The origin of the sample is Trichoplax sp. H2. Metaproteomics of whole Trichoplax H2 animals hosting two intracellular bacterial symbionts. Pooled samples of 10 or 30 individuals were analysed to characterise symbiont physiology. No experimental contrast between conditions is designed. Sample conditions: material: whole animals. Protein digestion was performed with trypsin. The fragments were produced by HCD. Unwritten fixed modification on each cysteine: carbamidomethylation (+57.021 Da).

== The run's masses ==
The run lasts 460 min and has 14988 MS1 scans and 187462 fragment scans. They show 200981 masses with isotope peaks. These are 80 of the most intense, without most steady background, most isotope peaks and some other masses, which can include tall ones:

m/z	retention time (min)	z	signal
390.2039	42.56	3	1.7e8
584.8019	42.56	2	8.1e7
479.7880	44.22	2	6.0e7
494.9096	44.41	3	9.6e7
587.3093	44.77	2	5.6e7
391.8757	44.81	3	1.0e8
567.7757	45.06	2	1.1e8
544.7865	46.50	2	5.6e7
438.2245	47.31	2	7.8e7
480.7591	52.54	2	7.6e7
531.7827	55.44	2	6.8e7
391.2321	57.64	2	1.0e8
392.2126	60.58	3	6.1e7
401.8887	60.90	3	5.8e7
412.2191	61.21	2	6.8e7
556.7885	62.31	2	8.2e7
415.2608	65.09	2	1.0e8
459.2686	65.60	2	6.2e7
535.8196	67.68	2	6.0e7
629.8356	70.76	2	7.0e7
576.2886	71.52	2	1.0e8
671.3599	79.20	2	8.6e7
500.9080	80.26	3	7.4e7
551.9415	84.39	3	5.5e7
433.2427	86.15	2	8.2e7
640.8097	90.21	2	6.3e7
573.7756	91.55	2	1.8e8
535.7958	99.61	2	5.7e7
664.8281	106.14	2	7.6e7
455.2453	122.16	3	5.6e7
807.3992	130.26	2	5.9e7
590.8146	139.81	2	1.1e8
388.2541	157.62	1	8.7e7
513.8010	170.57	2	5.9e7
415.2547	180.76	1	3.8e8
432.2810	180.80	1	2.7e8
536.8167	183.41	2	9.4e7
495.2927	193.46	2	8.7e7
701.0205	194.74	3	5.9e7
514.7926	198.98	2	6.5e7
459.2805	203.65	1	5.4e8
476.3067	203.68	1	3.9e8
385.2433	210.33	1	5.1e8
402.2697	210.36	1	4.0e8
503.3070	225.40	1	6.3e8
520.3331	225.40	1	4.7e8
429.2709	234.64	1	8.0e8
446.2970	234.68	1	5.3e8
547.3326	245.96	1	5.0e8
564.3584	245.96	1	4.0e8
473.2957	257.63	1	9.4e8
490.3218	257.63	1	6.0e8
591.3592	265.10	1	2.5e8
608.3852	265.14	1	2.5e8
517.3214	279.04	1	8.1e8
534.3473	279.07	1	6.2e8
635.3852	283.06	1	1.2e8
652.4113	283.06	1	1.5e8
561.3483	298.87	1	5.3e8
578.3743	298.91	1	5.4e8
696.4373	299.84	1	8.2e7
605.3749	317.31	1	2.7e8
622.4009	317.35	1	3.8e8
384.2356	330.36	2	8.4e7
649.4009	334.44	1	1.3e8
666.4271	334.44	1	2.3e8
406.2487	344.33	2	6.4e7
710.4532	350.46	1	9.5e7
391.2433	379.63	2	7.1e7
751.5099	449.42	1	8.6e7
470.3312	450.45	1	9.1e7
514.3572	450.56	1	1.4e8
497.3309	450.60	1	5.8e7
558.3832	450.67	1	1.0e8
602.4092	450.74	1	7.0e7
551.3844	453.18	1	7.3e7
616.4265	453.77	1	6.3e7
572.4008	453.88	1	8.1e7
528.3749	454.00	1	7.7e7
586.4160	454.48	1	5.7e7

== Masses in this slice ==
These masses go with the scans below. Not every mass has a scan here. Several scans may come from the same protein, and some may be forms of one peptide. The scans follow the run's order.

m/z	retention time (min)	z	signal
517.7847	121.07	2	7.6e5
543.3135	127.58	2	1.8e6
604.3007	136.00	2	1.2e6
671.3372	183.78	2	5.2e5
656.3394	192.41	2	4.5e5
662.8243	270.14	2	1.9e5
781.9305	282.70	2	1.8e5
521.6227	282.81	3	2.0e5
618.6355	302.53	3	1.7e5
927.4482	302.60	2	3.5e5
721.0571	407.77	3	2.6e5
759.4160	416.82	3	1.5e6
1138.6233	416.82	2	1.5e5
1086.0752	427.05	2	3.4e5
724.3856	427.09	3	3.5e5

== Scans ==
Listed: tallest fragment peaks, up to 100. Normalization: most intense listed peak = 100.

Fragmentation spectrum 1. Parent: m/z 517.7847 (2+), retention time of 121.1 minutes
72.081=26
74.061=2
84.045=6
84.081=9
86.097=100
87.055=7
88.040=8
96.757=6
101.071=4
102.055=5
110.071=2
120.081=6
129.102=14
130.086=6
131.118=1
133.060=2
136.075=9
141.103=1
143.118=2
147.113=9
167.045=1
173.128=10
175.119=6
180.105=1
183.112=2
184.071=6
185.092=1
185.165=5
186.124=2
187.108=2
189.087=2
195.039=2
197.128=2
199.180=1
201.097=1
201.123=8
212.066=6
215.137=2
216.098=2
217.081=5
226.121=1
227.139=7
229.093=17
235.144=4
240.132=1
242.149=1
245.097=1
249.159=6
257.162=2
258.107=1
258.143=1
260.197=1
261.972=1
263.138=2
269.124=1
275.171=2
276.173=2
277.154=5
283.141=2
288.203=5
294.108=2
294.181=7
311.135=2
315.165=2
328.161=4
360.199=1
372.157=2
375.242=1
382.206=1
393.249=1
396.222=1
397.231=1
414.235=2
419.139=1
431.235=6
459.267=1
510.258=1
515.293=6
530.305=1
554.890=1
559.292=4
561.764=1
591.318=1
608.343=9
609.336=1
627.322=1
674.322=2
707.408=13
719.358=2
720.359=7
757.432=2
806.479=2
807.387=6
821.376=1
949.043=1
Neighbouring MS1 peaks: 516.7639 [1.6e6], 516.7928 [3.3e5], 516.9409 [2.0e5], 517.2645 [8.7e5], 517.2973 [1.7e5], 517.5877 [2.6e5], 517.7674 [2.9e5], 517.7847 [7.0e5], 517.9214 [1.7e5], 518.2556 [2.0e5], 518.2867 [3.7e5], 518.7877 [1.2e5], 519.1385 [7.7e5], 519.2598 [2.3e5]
Potential peptides:
1. NNVVNTVFK: 99%
From: Mannosyl-oligosaccharide glucosidase (TRIADDRAFT_19077, B3RIA9, Trichoplax adhaerens)
Fragment matches: 72.081 -> imm. V; 74.061 -> imm. T; 84.081 -> imm. K-NH3; 87.055 -> a(1); 120.081 -> imm. F; 129.102 -> y(1)-H2O; 130.086 -> y(1)-NH3; 147.113 -> y(1); 201.097 -> a(2); 212.066 -> b(2)-NH3; 229.093 -> b(2); 277.154 -> y(2)-NH3; 294.181 -> y(2); 311.135 -> b(3)-NH3; 315.165 -> int. VNT; 328.161 -> b(3); 393.249 -> y(3); 414.235 -> int. VVNT; 591.318 -> y(5)-NH3; 608.343 -> y(5); 707.408 -> y(6); 806.479 -> y(7)

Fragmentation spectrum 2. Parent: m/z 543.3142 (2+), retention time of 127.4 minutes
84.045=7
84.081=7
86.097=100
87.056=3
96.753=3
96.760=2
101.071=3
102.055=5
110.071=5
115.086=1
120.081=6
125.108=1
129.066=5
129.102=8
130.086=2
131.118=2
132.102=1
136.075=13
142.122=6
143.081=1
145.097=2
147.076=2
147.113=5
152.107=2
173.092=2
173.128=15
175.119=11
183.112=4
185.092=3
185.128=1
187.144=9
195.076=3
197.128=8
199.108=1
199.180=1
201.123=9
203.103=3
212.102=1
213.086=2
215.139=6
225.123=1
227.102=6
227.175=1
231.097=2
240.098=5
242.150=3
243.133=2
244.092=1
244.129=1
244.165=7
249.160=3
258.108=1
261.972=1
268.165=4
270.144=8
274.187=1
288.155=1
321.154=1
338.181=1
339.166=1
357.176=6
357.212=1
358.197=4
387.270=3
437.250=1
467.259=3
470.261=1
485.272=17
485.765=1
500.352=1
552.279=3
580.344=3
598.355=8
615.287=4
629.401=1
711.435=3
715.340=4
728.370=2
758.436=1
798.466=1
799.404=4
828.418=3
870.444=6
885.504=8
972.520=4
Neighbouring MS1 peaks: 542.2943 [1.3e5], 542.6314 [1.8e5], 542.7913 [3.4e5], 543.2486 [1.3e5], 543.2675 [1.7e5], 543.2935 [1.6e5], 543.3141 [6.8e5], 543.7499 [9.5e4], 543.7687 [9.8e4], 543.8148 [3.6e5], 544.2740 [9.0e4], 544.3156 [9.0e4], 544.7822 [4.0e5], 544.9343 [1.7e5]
Potential peptides:
1. ISSSILPGSPK: 99%
From: Mannosyl-oligosaccharide glucosidase (TRIADDRAFT_19077, B3RIA9, Trichoplax adhaerens)
Fragment matches: 84.081 -> imm. K-NH3; 86.097 -> imm. L/I; 129.102 -> y(1)-H2O; 130.086 -> y(1)-NH3; 147.113 -> y(1); 173.128 -> a(2); 183.112 -> b(2)-H2O; 185.092 -> int. SP; 199.180 -> int. IL-CO; 201.123 -> b(2); 227.175 -> int. IL; 244.165 -> y(2); 268.165 -> int. LPG; 270.144 -> b(3)-H2O; 288.155 -> b(3); 339.166 -> int. PGSP; 357.176 -> b(4)-H2O; 467.259 -> y(5)-H2O; 470.261 -> b(5)-H2O; 485.272 -> y(5); 580.344 -> y(6)-H2O; 598.355 -> y(6); 711.435 -> y(7); 798.466 -> y(8); 885.504 -> y(9)
Likely interfering peptide: LTAAINYYR [z=2] - 175.119 -> y(1); 215.139 -> b(2); 338.181 -> y(2); 357.212 -> b(4); 615.287 -> y(4); 728.370 -> y(5); 799.404 -> y(6); 870.444 -> y(7)

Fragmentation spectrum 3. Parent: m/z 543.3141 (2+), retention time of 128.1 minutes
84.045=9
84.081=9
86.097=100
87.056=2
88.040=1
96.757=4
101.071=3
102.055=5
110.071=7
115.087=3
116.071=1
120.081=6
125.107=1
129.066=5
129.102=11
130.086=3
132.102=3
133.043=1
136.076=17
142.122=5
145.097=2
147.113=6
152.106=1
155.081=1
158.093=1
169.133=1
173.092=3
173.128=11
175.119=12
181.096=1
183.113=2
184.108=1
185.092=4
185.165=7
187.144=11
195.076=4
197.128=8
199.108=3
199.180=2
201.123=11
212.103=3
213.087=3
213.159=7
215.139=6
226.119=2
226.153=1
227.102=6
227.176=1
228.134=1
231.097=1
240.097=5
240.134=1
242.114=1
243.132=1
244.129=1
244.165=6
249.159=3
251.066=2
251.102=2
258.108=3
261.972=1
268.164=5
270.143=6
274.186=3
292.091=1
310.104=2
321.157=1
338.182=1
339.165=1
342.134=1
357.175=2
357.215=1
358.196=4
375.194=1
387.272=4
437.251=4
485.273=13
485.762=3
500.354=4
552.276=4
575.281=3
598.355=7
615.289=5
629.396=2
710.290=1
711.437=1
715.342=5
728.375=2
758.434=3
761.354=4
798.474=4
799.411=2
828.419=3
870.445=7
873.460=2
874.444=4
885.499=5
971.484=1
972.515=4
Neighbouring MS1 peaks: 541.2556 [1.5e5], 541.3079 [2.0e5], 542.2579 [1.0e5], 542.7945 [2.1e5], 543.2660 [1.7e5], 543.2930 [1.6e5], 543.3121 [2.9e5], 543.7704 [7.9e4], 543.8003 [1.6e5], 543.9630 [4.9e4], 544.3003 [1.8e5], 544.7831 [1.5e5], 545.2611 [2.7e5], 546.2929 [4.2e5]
Same precursor as scan 2. The peaks in common include scan 2's b(2), y(1), y(2), y(5), y(6), y(7), y(8) and y(9).
Potential peptides:
1. ISSSILPGSPK: 99%
From: Mannosyl-oligosaccharide glucosidase (TRIADDRAFT_19077, B3RIA9, Trichoplax adhaerens)
Fragment matches: 84.081 -> imm. K-NH3; 86.097 -> imm. L/I; 129.102 -> y(1)-H2O; 130.086 -> y(1)-NH3; 147.113 -> y(1); 173.128 -> a(2); 183.113 -> b(2)-H2O; 201.123 -> b(2); 226.153 -> y(2)-H2O; 242.114 -> int. PGS; 244.165 -> y(2); 268.164 -> int. LPG; 270.143 -> b(3)-H2O; 339.165 -> int. PGSP; 357.175 -> b(4)-H2O; 375.194 -> b(4); 485.273 -> y(5); 598.355 -> y(6); 711.437 -> y(7); 798.474 -> y(8); 885.499 -> y(9)

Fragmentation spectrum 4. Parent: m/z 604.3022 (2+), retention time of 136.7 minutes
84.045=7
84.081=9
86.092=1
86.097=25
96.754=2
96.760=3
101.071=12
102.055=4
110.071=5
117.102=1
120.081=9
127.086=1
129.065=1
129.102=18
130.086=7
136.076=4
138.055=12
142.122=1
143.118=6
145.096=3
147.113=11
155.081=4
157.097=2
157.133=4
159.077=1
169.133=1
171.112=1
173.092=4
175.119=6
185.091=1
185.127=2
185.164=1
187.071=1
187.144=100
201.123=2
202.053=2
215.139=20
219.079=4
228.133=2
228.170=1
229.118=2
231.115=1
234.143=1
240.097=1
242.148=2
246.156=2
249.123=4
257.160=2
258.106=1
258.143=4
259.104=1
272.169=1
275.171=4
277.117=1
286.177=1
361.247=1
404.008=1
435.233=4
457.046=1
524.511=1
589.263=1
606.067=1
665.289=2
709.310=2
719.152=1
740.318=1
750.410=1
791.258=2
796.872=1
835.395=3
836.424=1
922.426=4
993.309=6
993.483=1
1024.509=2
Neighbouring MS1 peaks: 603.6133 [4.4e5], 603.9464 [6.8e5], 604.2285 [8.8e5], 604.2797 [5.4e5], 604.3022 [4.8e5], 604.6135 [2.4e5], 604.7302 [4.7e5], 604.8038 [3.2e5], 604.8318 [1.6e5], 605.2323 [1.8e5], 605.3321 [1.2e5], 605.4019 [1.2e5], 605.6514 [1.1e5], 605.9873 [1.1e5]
Potential peptides:
1. TLASGLDDYPR: 99%
From: Mannosyl-oligosaccharide glucosidase (TRIADDRAFT_19077, B3RIA9, Trichoplax adhaerens)
Fragment matches: 86.097 -> imm. L/I; 136.076 -> imm. Y; 143.118 -> int. GL-CO; 157.133 -> int. LA-CO; 159.077 -> int. AS; 171.112 -> int. GL; 175.119 -> y(1); 185.127 -> int. LA; 187.144 -> a(2); 201.123 -> int. LD-CO; 215.139 -> b(2); 229.118 -> int. LD; 258.143 -> int. SGL; 272.169 -> y(2); 286.177 -> b(3); 435.233 -> y(3); 665.289 -> y(5); 835.395 -> y(7); 922.426 -> y(8)

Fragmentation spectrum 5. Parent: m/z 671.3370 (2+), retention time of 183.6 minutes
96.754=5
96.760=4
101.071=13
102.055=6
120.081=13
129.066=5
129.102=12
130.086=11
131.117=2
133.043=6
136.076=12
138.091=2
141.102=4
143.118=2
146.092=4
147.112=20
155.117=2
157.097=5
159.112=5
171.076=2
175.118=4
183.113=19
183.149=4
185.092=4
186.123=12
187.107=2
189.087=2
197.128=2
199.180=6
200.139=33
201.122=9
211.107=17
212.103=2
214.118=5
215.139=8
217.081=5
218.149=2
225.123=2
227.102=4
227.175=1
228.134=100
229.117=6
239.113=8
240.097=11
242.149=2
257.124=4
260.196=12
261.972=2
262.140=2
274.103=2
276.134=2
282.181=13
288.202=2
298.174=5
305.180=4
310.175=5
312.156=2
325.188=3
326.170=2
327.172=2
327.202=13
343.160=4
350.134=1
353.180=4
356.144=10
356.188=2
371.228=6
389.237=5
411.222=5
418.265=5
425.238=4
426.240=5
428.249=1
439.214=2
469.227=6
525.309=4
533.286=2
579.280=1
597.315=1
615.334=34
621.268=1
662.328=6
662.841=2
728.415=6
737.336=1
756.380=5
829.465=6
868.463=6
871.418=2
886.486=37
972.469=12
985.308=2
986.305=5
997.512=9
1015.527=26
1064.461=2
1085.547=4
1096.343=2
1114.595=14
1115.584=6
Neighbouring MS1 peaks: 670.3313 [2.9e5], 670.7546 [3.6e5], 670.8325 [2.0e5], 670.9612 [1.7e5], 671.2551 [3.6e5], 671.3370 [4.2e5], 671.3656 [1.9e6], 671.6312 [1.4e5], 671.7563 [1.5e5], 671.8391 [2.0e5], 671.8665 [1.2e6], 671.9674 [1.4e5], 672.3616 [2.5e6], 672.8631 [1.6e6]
Potential peptides:
1. QQITDFGYEIK: 99%
From: Mannosyl-oligosaccharide glucosidase (TRIADDRAFT_19077, B3RIA9, Trichoplax adhaerens)
Fragment matches: 101.071 -> a(1); 102.055 -> imm. E; 120.081 -> imm. F; 129.102 -> y(1)-H2O; 130.086 -> y(1)-NH3; 136.076 -> imm. Y; 147.112 -> y(1); 239.113 -> b(2)-H2O; 240.097 -> b(2)-NH3; 257.124 -> b(2); 260.196 -> y(2); 350.134 -> int. GYE; 353.180 -> b(3)-NH3; 371.228 -> y(3)-H2O; 389.237 -> y(3); 662.328 -> precursor-H2O++; 871.418 -> y(7); 972.469 -> y(8); 1064.461 -> b(9)-H2O; 1085.547 -> y(9)

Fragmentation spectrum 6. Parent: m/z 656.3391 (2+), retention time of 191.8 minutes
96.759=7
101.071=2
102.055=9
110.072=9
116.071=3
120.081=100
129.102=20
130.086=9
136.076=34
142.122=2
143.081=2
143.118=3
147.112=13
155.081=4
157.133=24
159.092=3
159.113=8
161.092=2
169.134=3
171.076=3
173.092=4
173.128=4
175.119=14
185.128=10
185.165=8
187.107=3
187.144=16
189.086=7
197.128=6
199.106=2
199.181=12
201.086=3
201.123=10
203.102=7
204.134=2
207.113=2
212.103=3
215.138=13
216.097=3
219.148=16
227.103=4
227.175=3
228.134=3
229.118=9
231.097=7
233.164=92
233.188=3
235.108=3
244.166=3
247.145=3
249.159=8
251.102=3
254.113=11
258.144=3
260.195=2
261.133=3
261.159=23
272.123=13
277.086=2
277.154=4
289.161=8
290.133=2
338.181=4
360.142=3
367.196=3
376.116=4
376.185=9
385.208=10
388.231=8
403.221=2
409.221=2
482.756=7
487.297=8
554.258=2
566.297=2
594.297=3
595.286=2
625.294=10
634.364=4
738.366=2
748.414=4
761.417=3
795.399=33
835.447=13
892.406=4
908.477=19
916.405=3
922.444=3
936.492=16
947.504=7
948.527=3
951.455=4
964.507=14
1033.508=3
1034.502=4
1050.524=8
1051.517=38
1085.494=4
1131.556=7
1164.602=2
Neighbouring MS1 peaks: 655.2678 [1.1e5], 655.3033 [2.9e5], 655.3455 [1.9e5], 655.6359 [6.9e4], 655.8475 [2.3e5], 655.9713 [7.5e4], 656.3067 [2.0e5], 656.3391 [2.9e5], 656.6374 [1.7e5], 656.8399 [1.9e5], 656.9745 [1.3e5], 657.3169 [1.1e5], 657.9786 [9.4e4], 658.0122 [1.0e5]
Potential peptides:
1. FIDTSNFVVNR: 99%
From: Mitochondrial import inner membrane translocase subunit (TRIADDRAFT_26075, B3RXC7, Trichoplax adhaerens)
Fragment matches: 120.081 -> imm. F; 175.119 -> y(1); 233.164 -> a(2); 261.159 -> b(2); 289.161 -> y(2); 376.185 -> b(3); 388.231 -> y(3); 409.221 -> y(7)-H2O++; 487.297 -> y(4); 634.364 -> y(5); 748.414 -> y(6); 835.447 -> y(7); 936.492 -> y(8); 1033.508 -> y(9)-H2O; 1034.502 -> y(9)-NH3; 1051.517 -> y(9); 1164.602 -> y(10)

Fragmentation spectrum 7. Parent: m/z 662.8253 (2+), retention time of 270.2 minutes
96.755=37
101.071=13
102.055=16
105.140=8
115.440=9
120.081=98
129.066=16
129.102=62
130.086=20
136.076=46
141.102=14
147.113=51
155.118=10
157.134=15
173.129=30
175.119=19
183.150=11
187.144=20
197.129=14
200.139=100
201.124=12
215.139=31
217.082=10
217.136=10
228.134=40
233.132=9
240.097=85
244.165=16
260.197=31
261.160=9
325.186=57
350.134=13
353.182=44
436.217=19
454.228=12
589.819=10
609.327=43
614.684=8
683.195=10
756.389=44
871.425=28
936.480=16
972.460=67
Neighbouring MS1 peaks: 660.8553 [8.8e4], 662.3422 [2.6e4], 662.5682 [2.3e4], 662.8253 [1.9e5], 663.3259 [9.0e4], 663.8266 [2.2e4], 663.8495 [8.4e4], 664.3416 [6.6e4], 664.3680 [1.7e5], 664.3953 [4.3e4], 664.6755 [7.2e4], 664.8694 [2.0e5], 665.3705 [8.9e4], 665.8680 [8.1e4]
Against scan 5, the neutral mass is about 17.02 Da lighter. Shared peaks include scan 5's y(1), y(2), y(7) and y(8). Shifted by that mass: scan 5's b(2) to 240.097.
Potential peptides:
1. [-17.0265]-QQITDFGYEIK: 99%
From: Mannosyl-oligosaccharide glucosidase (TRIADDRAFT_19077, B3RIA9, Trichoplax adhaerens)
Fragment matches: 101.071 -> imm. Q; 102.055 -> imm. E; 120.081 -> imm. F; 129.102 -> y(1)-H2O; 130.086 -> y(1)-NH3; 136.076 -> imm. Y; 147.113 -> y(1); 187.144 -> int. IT-CO; 197.129 -> int. IT-H2O; 215.139 -> int. IT; 217.082 -> int. TD; 240.097 -> b(2); 260.197 -> y(2); 325.186 -> a(3); 350.134 -> int. GYE; 353.182 -> b(3); 436.217 -> y(7)++; 454.228 -> b(4); 609.327 -> y(5); 756.389 -> y(6); 871.425 -> y(7); 972.460 -> y(8)

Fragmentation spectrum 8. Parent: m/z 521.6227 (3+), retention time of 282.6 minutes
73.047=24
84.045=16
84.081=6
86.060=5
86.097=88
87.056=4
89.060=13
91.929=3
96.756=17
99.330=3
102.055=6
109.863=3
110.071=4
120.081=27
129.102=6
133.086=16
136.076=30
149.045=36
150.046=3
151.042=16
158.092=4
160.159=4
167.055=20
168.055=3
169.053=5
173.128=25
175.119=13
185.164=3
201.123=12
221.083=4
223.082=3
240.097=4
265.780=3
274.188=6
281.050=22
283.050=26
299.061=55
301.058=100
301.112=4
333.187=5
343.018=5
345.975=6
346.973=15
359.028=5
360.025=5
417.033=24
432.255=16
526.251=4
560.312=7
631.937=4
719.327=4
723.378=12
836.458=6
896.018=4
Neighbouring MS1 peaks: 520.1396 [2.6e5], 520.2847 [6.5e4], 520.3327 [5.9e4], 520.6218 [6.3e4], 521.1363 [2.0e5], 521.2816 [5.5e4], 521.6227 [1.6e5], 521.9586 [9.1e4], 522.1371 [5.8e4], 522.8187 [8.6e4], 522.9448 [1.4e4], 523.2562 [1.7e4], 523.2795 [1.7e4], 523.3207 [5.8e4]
Potential peptides:
1. SLADNLILYQVTGR: 99%
From: Mannosyl-oligosaccharide glucosidase (TRIADDRAFT_19077, B3RIA9, Trichoplax adhaerens)
Fragment matches: 84.045 -> imm. Q-NH3; 86.097 -> imm. L/I; 87.056 -> imm. N; 136.076 -> imm. Y; 158.092 -> y(1)-NH3; 173.128 -> a(2); 175.119 -> y(1); 201.123 -> b(2); 301.112 -> int. ADN; 333.187 -> y(3); 432.255 -> y(4); 560.312 -> y(5); 723.378 -> y(6); 836.458 -> y(7)

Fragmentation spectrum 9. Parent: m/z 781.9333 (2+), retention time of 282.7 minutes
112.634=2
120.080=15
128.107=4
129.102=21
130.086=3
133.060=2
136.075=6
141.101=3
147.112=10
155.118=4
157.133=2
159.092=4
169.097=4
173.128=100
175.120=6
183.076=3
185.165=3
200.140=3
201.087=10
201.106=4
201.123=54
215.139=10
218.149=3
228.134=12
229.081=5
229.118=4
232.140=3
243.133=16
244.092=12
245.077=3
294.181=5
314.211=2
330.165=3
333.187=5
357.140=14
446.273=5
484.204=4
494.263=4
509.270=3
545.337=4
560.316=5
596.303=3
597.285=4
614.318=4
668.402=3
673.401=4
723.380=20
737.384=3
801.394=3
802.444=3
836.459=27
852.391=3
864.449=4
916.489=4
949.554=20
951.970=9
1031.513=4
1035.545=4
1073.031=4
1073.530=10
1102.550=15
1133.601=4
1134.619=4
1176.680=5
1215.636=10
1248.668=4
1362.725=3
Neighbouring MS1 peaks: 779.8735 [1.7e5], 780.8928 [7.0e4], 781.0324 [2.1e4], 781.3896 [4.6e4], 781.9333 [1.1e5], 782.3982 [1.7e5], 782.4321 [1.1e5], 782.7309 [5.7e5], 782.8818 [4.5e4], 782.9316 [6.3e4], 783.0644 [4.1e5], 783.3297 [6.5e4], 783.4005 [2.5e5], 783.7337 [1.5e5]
Same neutral mass as scan 8, at another charge and at about the same time. Recurring here: that scan's b(2), y(1), y(3), y(5), y(6) and y(7).
Potential peptides:
1. SLADNLILYQVTGR: 99%
From: Mannosyl-oligosaccharide glucosidase (TRIADDRAFT_19077, B3RIA9, Trichoplax adhaerens)
Fragment matches: 136.075 -> imm. Y; 173.128 -> a(2); 175.120 -> y(1); 200.140 -> int. NL-CO; 201.123 -> b(2); 228.134 -> int. NL; 232.140 -> y(2); 333.187 -> y(3); 484.204 -> b(5)-NH3; 560.316 -> y(5); 596.303 -> b(6)-H2O; 597.285 -> b(6)-NH3; 614.318 -> b(6); 723.380 -> y(6); 836.459 -> y(7); 949.554 -> y(8); 1176.680 -> y(10); 1362.725 -> y(12)

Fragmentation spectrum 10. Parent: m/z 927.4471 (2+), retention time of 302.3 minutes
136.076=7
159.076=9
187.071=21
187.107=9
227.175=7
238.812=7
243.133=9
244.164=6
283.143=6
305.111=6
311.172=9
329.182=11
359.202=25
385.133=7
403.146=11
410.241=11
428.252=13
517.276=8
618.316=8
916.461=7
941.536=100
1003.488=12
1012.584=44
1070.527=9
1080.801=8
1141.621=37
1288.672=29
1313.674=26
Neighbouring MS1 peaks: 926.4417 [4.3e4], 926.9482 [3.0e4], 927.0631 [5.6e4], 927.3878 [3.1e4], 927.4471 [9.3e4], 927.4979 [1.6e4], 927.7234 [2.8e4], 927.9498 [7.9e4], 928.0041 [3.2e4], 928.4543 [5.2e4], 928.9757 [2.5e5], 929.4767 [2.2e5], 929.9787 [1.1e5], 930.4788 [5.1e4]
Potential peptides:
1. DATDYFEAPLLTGTPSR: 99%
From: Mannosyl-oligosaccharide glucosidase (TRIADDRAFT_19077, B3RIA9, Trichoplax adhaerens)
Fragment matches: 136.076 -> imm. Y; 159.076 -> a(2); 187.071 -> b(2); 227.175 -> int. LL; 359.202 -> y(3); 385.133 -> b(4)-H2O; 403.146 -> b(4); 517.276 -> y(5); 618.316 -> y(6); 941.536 -> y(9); 1012.584 -> y(10); 1141.621 -> y(11); 1288.672 -> y(12)

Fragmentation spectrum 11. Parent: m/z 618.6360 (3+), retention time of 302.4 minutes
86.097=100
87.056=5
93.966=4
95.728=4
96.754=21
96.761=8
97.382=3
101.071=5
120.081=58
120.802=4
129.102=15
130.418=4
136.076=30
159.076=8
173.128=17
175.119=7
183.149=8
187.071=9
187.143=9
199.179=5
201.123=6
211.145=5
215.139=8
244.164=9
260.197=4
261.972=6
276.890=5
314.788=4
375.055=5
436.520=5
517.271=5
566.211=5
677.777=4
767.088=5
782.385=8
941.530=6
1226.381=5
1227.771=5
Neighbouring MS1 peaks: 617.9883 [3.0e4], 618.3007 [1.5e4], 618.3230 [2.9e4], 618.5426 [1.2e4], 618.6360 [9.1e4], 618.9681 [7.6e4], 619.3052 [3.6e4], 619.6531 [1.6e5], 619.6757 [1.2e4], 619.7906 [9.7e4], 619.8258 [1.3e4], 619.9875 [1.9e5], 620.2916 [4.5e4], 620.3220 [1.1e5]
Same neutral mass as scan 10, at another charge and at about the same time. Recurring here: scan 10's b(2), y(5) and y(9).
Potential peptides:
1. DATDYFEAPLLTGTPSR: 90%
From: Mannosyl-oligosaccharide glucosidase (TRIADDRAFT_19077, B3RIA9, Trichoplax adhaerens)
Fragment matches: 86.097 -> imm. L/I; 120.081 -> imm. F; 136.076 -> imm. Y; 159.076 -> a(2); 175.119 -> y(1); 183.149 -> int. PL-CO; 187.071 -> b(2); 187.143 -> int. LT-CO; 211.145 -> int. PL; 215.139 -> int. LT; 517.271 -> y(5); 566.211 -> b(5); 941.530 -> y(9)

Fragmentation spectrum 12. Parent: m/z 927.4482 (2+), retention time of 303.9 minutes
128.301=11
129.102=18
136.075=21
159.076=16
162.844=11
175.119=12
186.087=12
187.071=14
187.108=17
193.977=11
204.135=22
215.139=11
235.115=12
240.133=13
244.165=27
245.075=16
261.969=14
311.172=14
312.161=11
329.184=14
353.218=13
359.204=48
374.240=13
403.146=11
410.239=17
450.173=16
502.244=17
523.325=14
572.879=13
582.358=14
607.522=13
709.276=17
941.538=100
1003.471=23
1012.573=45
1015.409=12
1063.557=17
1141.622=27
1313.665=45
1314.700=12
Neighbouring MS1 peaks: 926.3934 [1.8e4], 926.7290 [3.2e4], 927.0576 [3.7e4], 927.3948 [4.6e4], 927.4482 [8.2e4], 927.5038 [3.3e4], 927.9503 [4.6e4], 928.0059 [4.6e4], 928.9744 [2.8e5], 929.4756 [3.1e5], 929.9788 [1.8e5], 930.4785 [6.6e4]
Same precursor as scan 10, but 2 min later. Shared peaks include that scan's b(2), b(4), y(3), y(9), y(10) and y(11).
Potential peptides:
1. DATDYFEAPLLTGTPSR: 90%
From: Mannosyl-oligosaccharide glucosidase (TRIADDRAFT_19077, B3RIA9, Trichoplax adhaerens)
Fragment matches: 136.075 -> imm. Y; 159.076 -> a(2); 175.119 -> y(1); 187.071 -> b(2); 359.204 -> y(3); 403.146 -> b(4); 941.538 -> y(9); 1012.573 -> y(10); 1141.622 -> y(11)

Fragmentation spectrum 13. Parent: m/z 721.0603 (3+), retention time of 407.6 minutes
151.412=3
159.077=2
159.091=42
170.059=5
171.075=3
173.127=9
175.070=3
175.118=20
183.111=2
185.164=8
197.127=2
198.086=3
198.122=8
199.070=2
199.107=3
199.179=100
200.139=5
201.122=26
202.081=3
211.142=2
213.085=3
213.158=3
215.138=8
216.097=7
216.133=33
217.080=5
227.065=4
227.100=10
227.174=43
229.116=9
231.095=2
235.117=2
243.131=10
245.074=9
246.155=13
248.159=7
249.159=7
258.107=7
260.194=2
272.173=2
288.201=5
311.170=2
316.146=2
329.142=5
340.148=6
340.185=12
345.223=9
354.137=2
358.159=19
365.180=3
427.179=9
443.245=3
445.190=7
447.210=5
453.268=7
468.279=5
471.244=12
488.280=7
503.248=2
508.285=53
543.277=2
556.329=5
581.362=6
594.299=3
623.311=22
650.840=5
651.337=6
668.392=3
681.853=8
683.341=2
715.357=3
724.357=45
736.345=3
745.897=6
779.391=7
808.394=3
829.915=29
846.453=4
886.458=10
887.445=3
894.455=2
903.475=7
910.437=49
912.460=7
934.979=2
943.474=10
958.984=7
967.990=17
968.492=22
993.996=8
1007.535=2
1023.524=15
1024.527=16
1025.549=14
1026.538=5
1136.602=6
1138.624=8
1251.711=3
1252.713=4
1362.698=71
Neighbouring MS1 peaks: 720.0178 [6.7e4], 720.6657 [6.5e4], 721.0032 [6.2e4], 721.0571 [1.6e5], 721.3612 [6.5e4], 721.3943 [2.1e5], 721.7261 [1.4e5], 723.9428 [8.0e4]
Potential peptides:
1. ILEDLSKPELLWTDYGLR: 90%
From: Mannosyl-oligosaccharide glucosidase (TRIADDRAFT_19077, B3RIA9, Trichoplax adhaerens)
Fragment matches: 159.091 -> imm. W; 173.127 -> int. LS-CO; 175.118 -> y(1); 183.111 -> int. LS-H2O; 198.122 -> int. SK-H2O; 199.070 -> int. TD-H2O; 199.107 -> int. PE-CO; 199.179 -> a(2); 201.122 -> int. LS; 215.138 -> int. LE-CO; 216.133 -> int. SK; 217.080 -> int. TD; 227.065 -> int. ED-H2O; 227.100 -> int. PE; 227.174 -> b(2); 229.116 -> int. DL; 243.131 -> int. LE; 245.074 -> int. ED; 288.201 -> y(2); 316.146 -> int. DLS; 340.148 -> int. LED-H2O; 340.185 -> int. PEL; 345.223 -> y(3); 358.159 -> int. LED; 443.245 -> a(4); 445.190 -> int. EDLS; 447.210 -> y(7)-NH3++; 453.268 -> int. PELL; 468.279 -> int. KPEL; 471.244 -> b(4); 508.285 -> y(4); 623.311 -> y(5); 681.853 -> y(11)++; 724.357 -> y(6); 745.897 -> y(12)++; 903.475 -> y(15)++; 910.437 -> y(7); 958.984 -> y(16)-H2O++; 967.990 -> y(16)++; 968.492 -> y(16)++ isotope; 1007.535 -> b(9)-H2O; 1023.524 -> y(8); 1024.527 -> y(17)++; 1025.549 -> b(9); 1136.602 -> y(9); 1138.624 -> b(10); 1251.711 -> b(11); 1362.698 -> y(11)

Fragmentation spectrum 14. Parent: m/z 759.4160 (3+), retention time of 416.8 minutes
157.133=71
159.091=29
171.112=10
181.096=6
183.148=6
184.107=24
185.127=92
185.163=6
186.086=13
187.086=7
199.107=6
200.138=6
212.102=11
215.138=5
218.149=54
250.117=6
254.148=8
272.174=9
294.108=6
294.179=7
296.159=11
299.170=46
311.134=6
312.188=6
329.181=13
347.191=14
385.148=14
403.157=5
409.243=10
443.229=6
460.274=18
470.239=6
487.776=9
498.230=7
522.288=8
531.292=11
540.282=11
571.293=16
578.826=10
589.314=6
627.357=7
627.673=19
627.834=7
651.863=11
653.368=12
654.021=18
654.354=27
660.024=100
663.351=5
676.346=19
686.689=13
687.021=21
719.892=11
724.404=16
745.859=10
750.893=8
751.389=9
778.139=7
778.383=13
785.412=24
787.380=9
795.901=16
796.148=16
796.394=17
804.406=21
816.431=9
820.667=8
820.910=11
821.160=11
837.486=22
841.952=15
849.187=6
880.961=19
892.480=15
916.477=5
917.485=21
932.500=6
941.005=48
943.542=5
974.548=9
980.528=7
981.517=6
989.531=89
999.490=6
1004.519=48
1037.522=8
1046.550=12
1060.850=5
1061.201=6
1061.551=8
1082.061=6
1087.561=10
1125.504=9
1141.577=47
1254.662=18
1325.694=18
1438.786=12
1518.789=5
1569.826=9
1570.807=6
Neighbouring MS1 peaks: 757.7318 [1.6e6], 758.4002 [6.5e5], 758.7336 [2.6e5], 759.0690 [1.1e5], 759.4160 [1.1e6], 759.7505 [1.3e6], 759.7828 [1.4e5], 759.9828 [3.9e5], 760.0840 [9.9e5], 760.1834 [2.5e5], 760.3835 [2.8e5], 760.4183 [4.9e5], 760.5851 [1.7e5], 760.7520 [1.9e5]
Potential peptides:
1. IANPPTLMLALHSIQSELEAK: 99%
From: Mannosyl-oligosaccharide glucosidase (TRIADDRAFT_19077, B3RIA9, Trichoplax adhaerens)
Fragment matches: 157.133 -> a(2); 171.112 -> int. PT-CO; 181.096 -> int. PT-H2O; 184.107 -> int. NP-CO; 185.127 -> b(2); 186.086 -> int. AN; 199.107 -> int. PT; 200.138 -> y(2)-H2O; 212.102 -> int. NP; 215.138 -> int. TL; 218.149 -> y(2); 294.179 -> int. PTL-H2O; 296.159 -> int. PPT; 299.170 -> b(3); 312.188 -> int. PTL; 329.181 -> y(3)-H2O; 347.191 -> y(3); 409.243 -> int. PPTL; 443.229 -> int. PTLM; 460.274 -> y(4); 540.282 -> int. PPTLM; 571.293 -> y(10)++; 589.314 -> y(5); 627.834 -> y(11)++; 653.368 -> int. PPTLML; 654.354 -> y(12)-H2O++; 660.024 -> y(18)+++; 663.351 -> y(12)++; 676.346 -> y(6); 719.892 -> y(13)++; 785.412 -> y(14)++; 787.380 -> y(7)-NH3; 804.406 -> y(7); 841.952 -> y(15)++; 892.480 -> y(16)++; 917.485 -> y(8); 932.500 -> y(17)-NH3++; 941.005 -> y(17)++; 980.528 -> y(18)-H2O++; 989.531 -> y(18)++; 1004.519 -> y(9); 1046.550 -> y(19)++; 1082.061 -> y(20)++; 1141.577 -> y(10); 1254.662 -> y(11); 1325.694 -> y(12); 1438.786 -> y(13); 1569.826 -> y(14)

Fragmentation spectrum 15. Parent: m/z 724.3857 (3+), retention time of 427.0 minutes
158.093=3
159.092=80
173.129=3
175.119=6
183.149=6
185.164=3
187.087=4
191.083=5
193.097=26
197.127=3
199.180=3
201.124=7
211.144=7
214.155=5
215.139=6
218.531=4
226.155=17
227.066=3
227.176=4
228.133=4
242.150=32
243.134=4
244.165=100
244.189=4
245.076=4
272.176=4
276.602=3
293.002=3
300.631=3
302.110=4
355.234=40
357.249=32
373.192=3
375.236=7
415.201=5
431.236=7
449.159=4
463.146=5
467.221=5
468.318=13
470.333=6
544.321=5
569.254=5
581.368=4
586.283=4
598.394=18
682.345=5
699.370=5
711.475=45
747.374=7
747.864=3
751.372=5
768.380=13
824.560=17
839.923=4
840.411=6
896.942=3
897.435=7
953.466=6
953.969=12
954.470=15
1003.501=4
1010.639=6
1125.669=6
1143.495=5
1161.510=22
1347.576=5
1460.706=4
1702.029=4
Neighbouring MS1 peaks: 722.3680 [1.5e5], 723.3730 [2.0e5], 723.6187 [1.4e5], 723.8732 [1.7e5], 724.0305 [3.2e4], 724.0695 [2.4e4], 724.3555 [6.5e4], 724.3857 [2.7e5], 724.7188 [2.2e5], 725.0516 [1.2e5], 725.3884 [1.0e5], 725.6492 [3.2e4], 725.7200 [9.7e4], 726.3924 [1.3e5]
Potential peptides:
1. QGLADTLSMEDWLIQILPK: 98%
From: Xaa-Pro aminopeptidase 1 (TRIADDRAFT_28167, B3S3B3, Trichoplax adhaerens)
Fragment matches: 158.093 -> a(2); 159.092 -> imm. W; 173.129 -> int. LS-CO; 183.149 -> int. LP-CO; 197.127 -> int. TL-H2O; 199.180 -> int. LI-CO; 201.124 -> int. LS; 211.144 -> int. LP; 214.155 -> int. IQ-CO; 215.139 -> int. TL; 226.155 -> y(2)-H2O; 227.066 -> int. ED-H2O; 227.176 -> int. LI; 242.150 -> int. IQ; 244.165 -> y(2); 245.076 -> int. ED; 355.234 -> int. LIQ; 357.249 -> y(3); 463.146 -> int. SMED; 467.221 -> b(5)-H2O; 468.318 -> int. LIQI; 470.333 -> y(4); 569.254 -> b(6)-NH3; 581.368 -> y(5)-NH3; 586.283 -> b(6); 598.394 -> y(5); 682.345 -> b(7)-NH3; 699.370 -> b(7); 711.475 -> y(6); 824.560 -> y(7); 1010.639 -> y(8); 1125.669 -> y(9); 1143.495 -> b(11)-H2O; 1161.510 -> b(11); 1347.576 -> b(12)

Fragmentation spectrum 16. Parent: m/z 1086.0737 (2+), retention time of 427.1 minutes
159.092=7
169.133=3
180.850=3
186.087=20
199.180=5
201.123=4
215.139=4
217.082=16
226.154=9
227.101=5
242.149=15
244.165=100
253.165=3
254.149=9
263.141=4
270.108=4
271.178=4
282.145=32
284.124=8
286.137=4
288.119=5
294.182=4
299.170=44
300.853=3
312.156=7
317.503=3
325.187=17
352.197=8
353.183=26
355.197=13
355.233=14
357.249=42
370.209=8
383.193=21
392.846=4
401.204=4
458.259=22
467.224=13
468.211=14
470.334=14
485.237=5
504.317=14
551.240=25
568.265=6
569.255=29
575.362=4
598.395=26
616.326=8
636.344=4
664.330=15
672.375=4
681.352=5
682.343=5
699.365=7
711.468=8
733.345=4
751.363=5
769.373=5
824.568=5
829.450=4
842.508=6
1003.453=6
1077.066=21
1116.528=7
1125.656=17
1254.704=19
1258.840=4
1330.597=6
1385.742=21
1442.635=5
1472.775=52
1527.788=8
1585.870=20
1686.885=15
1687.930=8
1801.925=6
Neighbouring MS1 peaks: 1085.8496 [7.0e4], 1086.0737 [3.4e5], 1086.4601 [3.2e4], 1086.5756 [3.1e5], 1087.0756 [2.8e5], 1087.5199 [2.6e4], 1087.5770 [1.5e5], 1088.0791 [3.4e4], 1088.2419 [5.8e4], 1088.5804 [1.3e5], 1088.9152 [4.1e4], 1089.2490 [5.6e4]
Same neutral mass as scan 15, at another charge and at about the same time. The peaks in common include that scan's b(7), y(2), y(3), y(4), y(5), y(6), y(7) and y(9).
Potential peptides:
1. QGLADTLSMEDWLIQILPK: 99%
From: Xaa-Pro aminopeptidase 1 (TRIADDRAFT_28167, B3S3B3, Trichoplax adhaerens)
Fragment matches: 159.092 -> imm. W; 186.087 -> b(2); 201.123 -> int. LS; 215.139 -> int. TL; 217.082 -> int. DT; 226.154 -> y(2)-H2O; 242.149 -> int. IQ; 244.165 -> y(2); 270.108 -> int. ADT-H2O; 271.178 -> a(3); 282.145 -> b(3)-NH3; 288.119 -> int. ADT; 299.170 -> b(3); 352.197 -> b(4)-H2O; 353.183 -> b(4)-NH3; 355.233 -> int. LIQ; 357.249 -> y(3); 370.209 -> b(4); 401.204 -> int. LADT; 467.224 -> b(5)-H2O; 468.211 -> b(5)-NH3; 470.334 -> y(4); 485.237 -> b(5); 568.265 -> b(6)-H2O; 569.255 -> b(6)-NH3; 598.395 -> y(5); 681.352 -> b(7)-H2O; 682.343 -> b(7)-NH3; 699.365 -> b(7); 711.468 -> y(6); 769.373 -> b(8)-NH3; 824.568 -> y(7); 1077.066 -> precursor-H2O++; 1125.656 -> y(9); 1254.704 -> y(10); 1385.742 -> y(11); 1442.635 -> b(13)-H2O; 1472.775 -> y(12); 1585.870 -> y(13); 1686.885 -> y(14); 1801.925 -> y(15)

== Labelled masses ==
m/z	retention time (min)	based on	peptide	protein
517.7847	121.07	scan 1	NNVVNTVFK	Mannosyl-oligosaccharide glucosidase (B3RIA9)
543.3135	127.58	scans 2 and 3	ISSSILPGSPK	Mannosyl-oligosaccharide glucosidase (B3RIA9)
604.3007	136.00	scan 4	TLASGLDDYPR	Mannosyl-oligosaccharide glucosidase (B3RIA9)
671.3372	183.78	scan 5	QQITDFGYEIK	Mannosyl-oligosaccharide glucosidase (B3RIA9)
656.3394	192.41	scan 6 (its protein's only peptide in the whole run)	FIDTSNFVVNR	Mitochondrial import inner membrane translocase subunit (B3RXC7) (rests on one peptide)
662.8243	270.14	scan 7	[-17.0265]-QQITDFGYEIK	Mannosyl-oligosaccharide glucosidase (B3RIA9)
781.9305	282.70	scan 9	SLADNLILYQVTGR	Mannosyl-oligosaccharide glucosidase (B3RIA9)
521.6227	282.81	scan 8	SLADNLILYQVTGR	Mannosyl-oligosaccharide glucosidase (B3RIA9)
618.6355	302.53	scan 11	DATDYFEAPLLTGTPSR	Mannosyl-oligosaccharide glucosidase (B3RIA9)
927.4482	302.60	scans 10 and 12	DATDYFEAPLLTGTPSR	Mannosyl-oligosaccharide glucosidase (B3RIA9)
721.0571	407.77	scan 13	ILEDLSKPELLWTDYGLR	Mannosyl-oligosaccharide glucosidase (B3RIA9)
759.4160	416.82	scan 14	IANPPTLMLALHSIQSELEAK	Mannosyl-oligosaccharide glucosidase (B3RIA9)
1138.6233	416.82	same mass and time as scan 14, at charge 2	IANPPTLMLALHSIQSELEAK	Mannosyl-oligosaccharide glucosidase (B3RIA9)
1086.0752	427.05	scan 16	QGLADTLSMEDWLIQILPK	Xaa-Pro aminopeptidase 1 (B3S3B3)
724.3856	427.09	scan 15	QGLADTLSMEDWLIQILPK	Xaa-Pro aminopeptidase 1 (B3S3B3)

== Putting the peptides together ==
- Scans 1, 2, 3, 4, 5, 7, 8, 9, 10, 11, 12, 13 and 14: 8 peptides of Mannosyl-oligosaccharide glucosidase (TRIADDRAFT_19077, B3RIA9, Trichoplax adhaerens). These scans cover residues 68-78, 97-107, 211-224, 312-328, 396-416, 471-481, 612-629 and 689-697 of its 737 residues.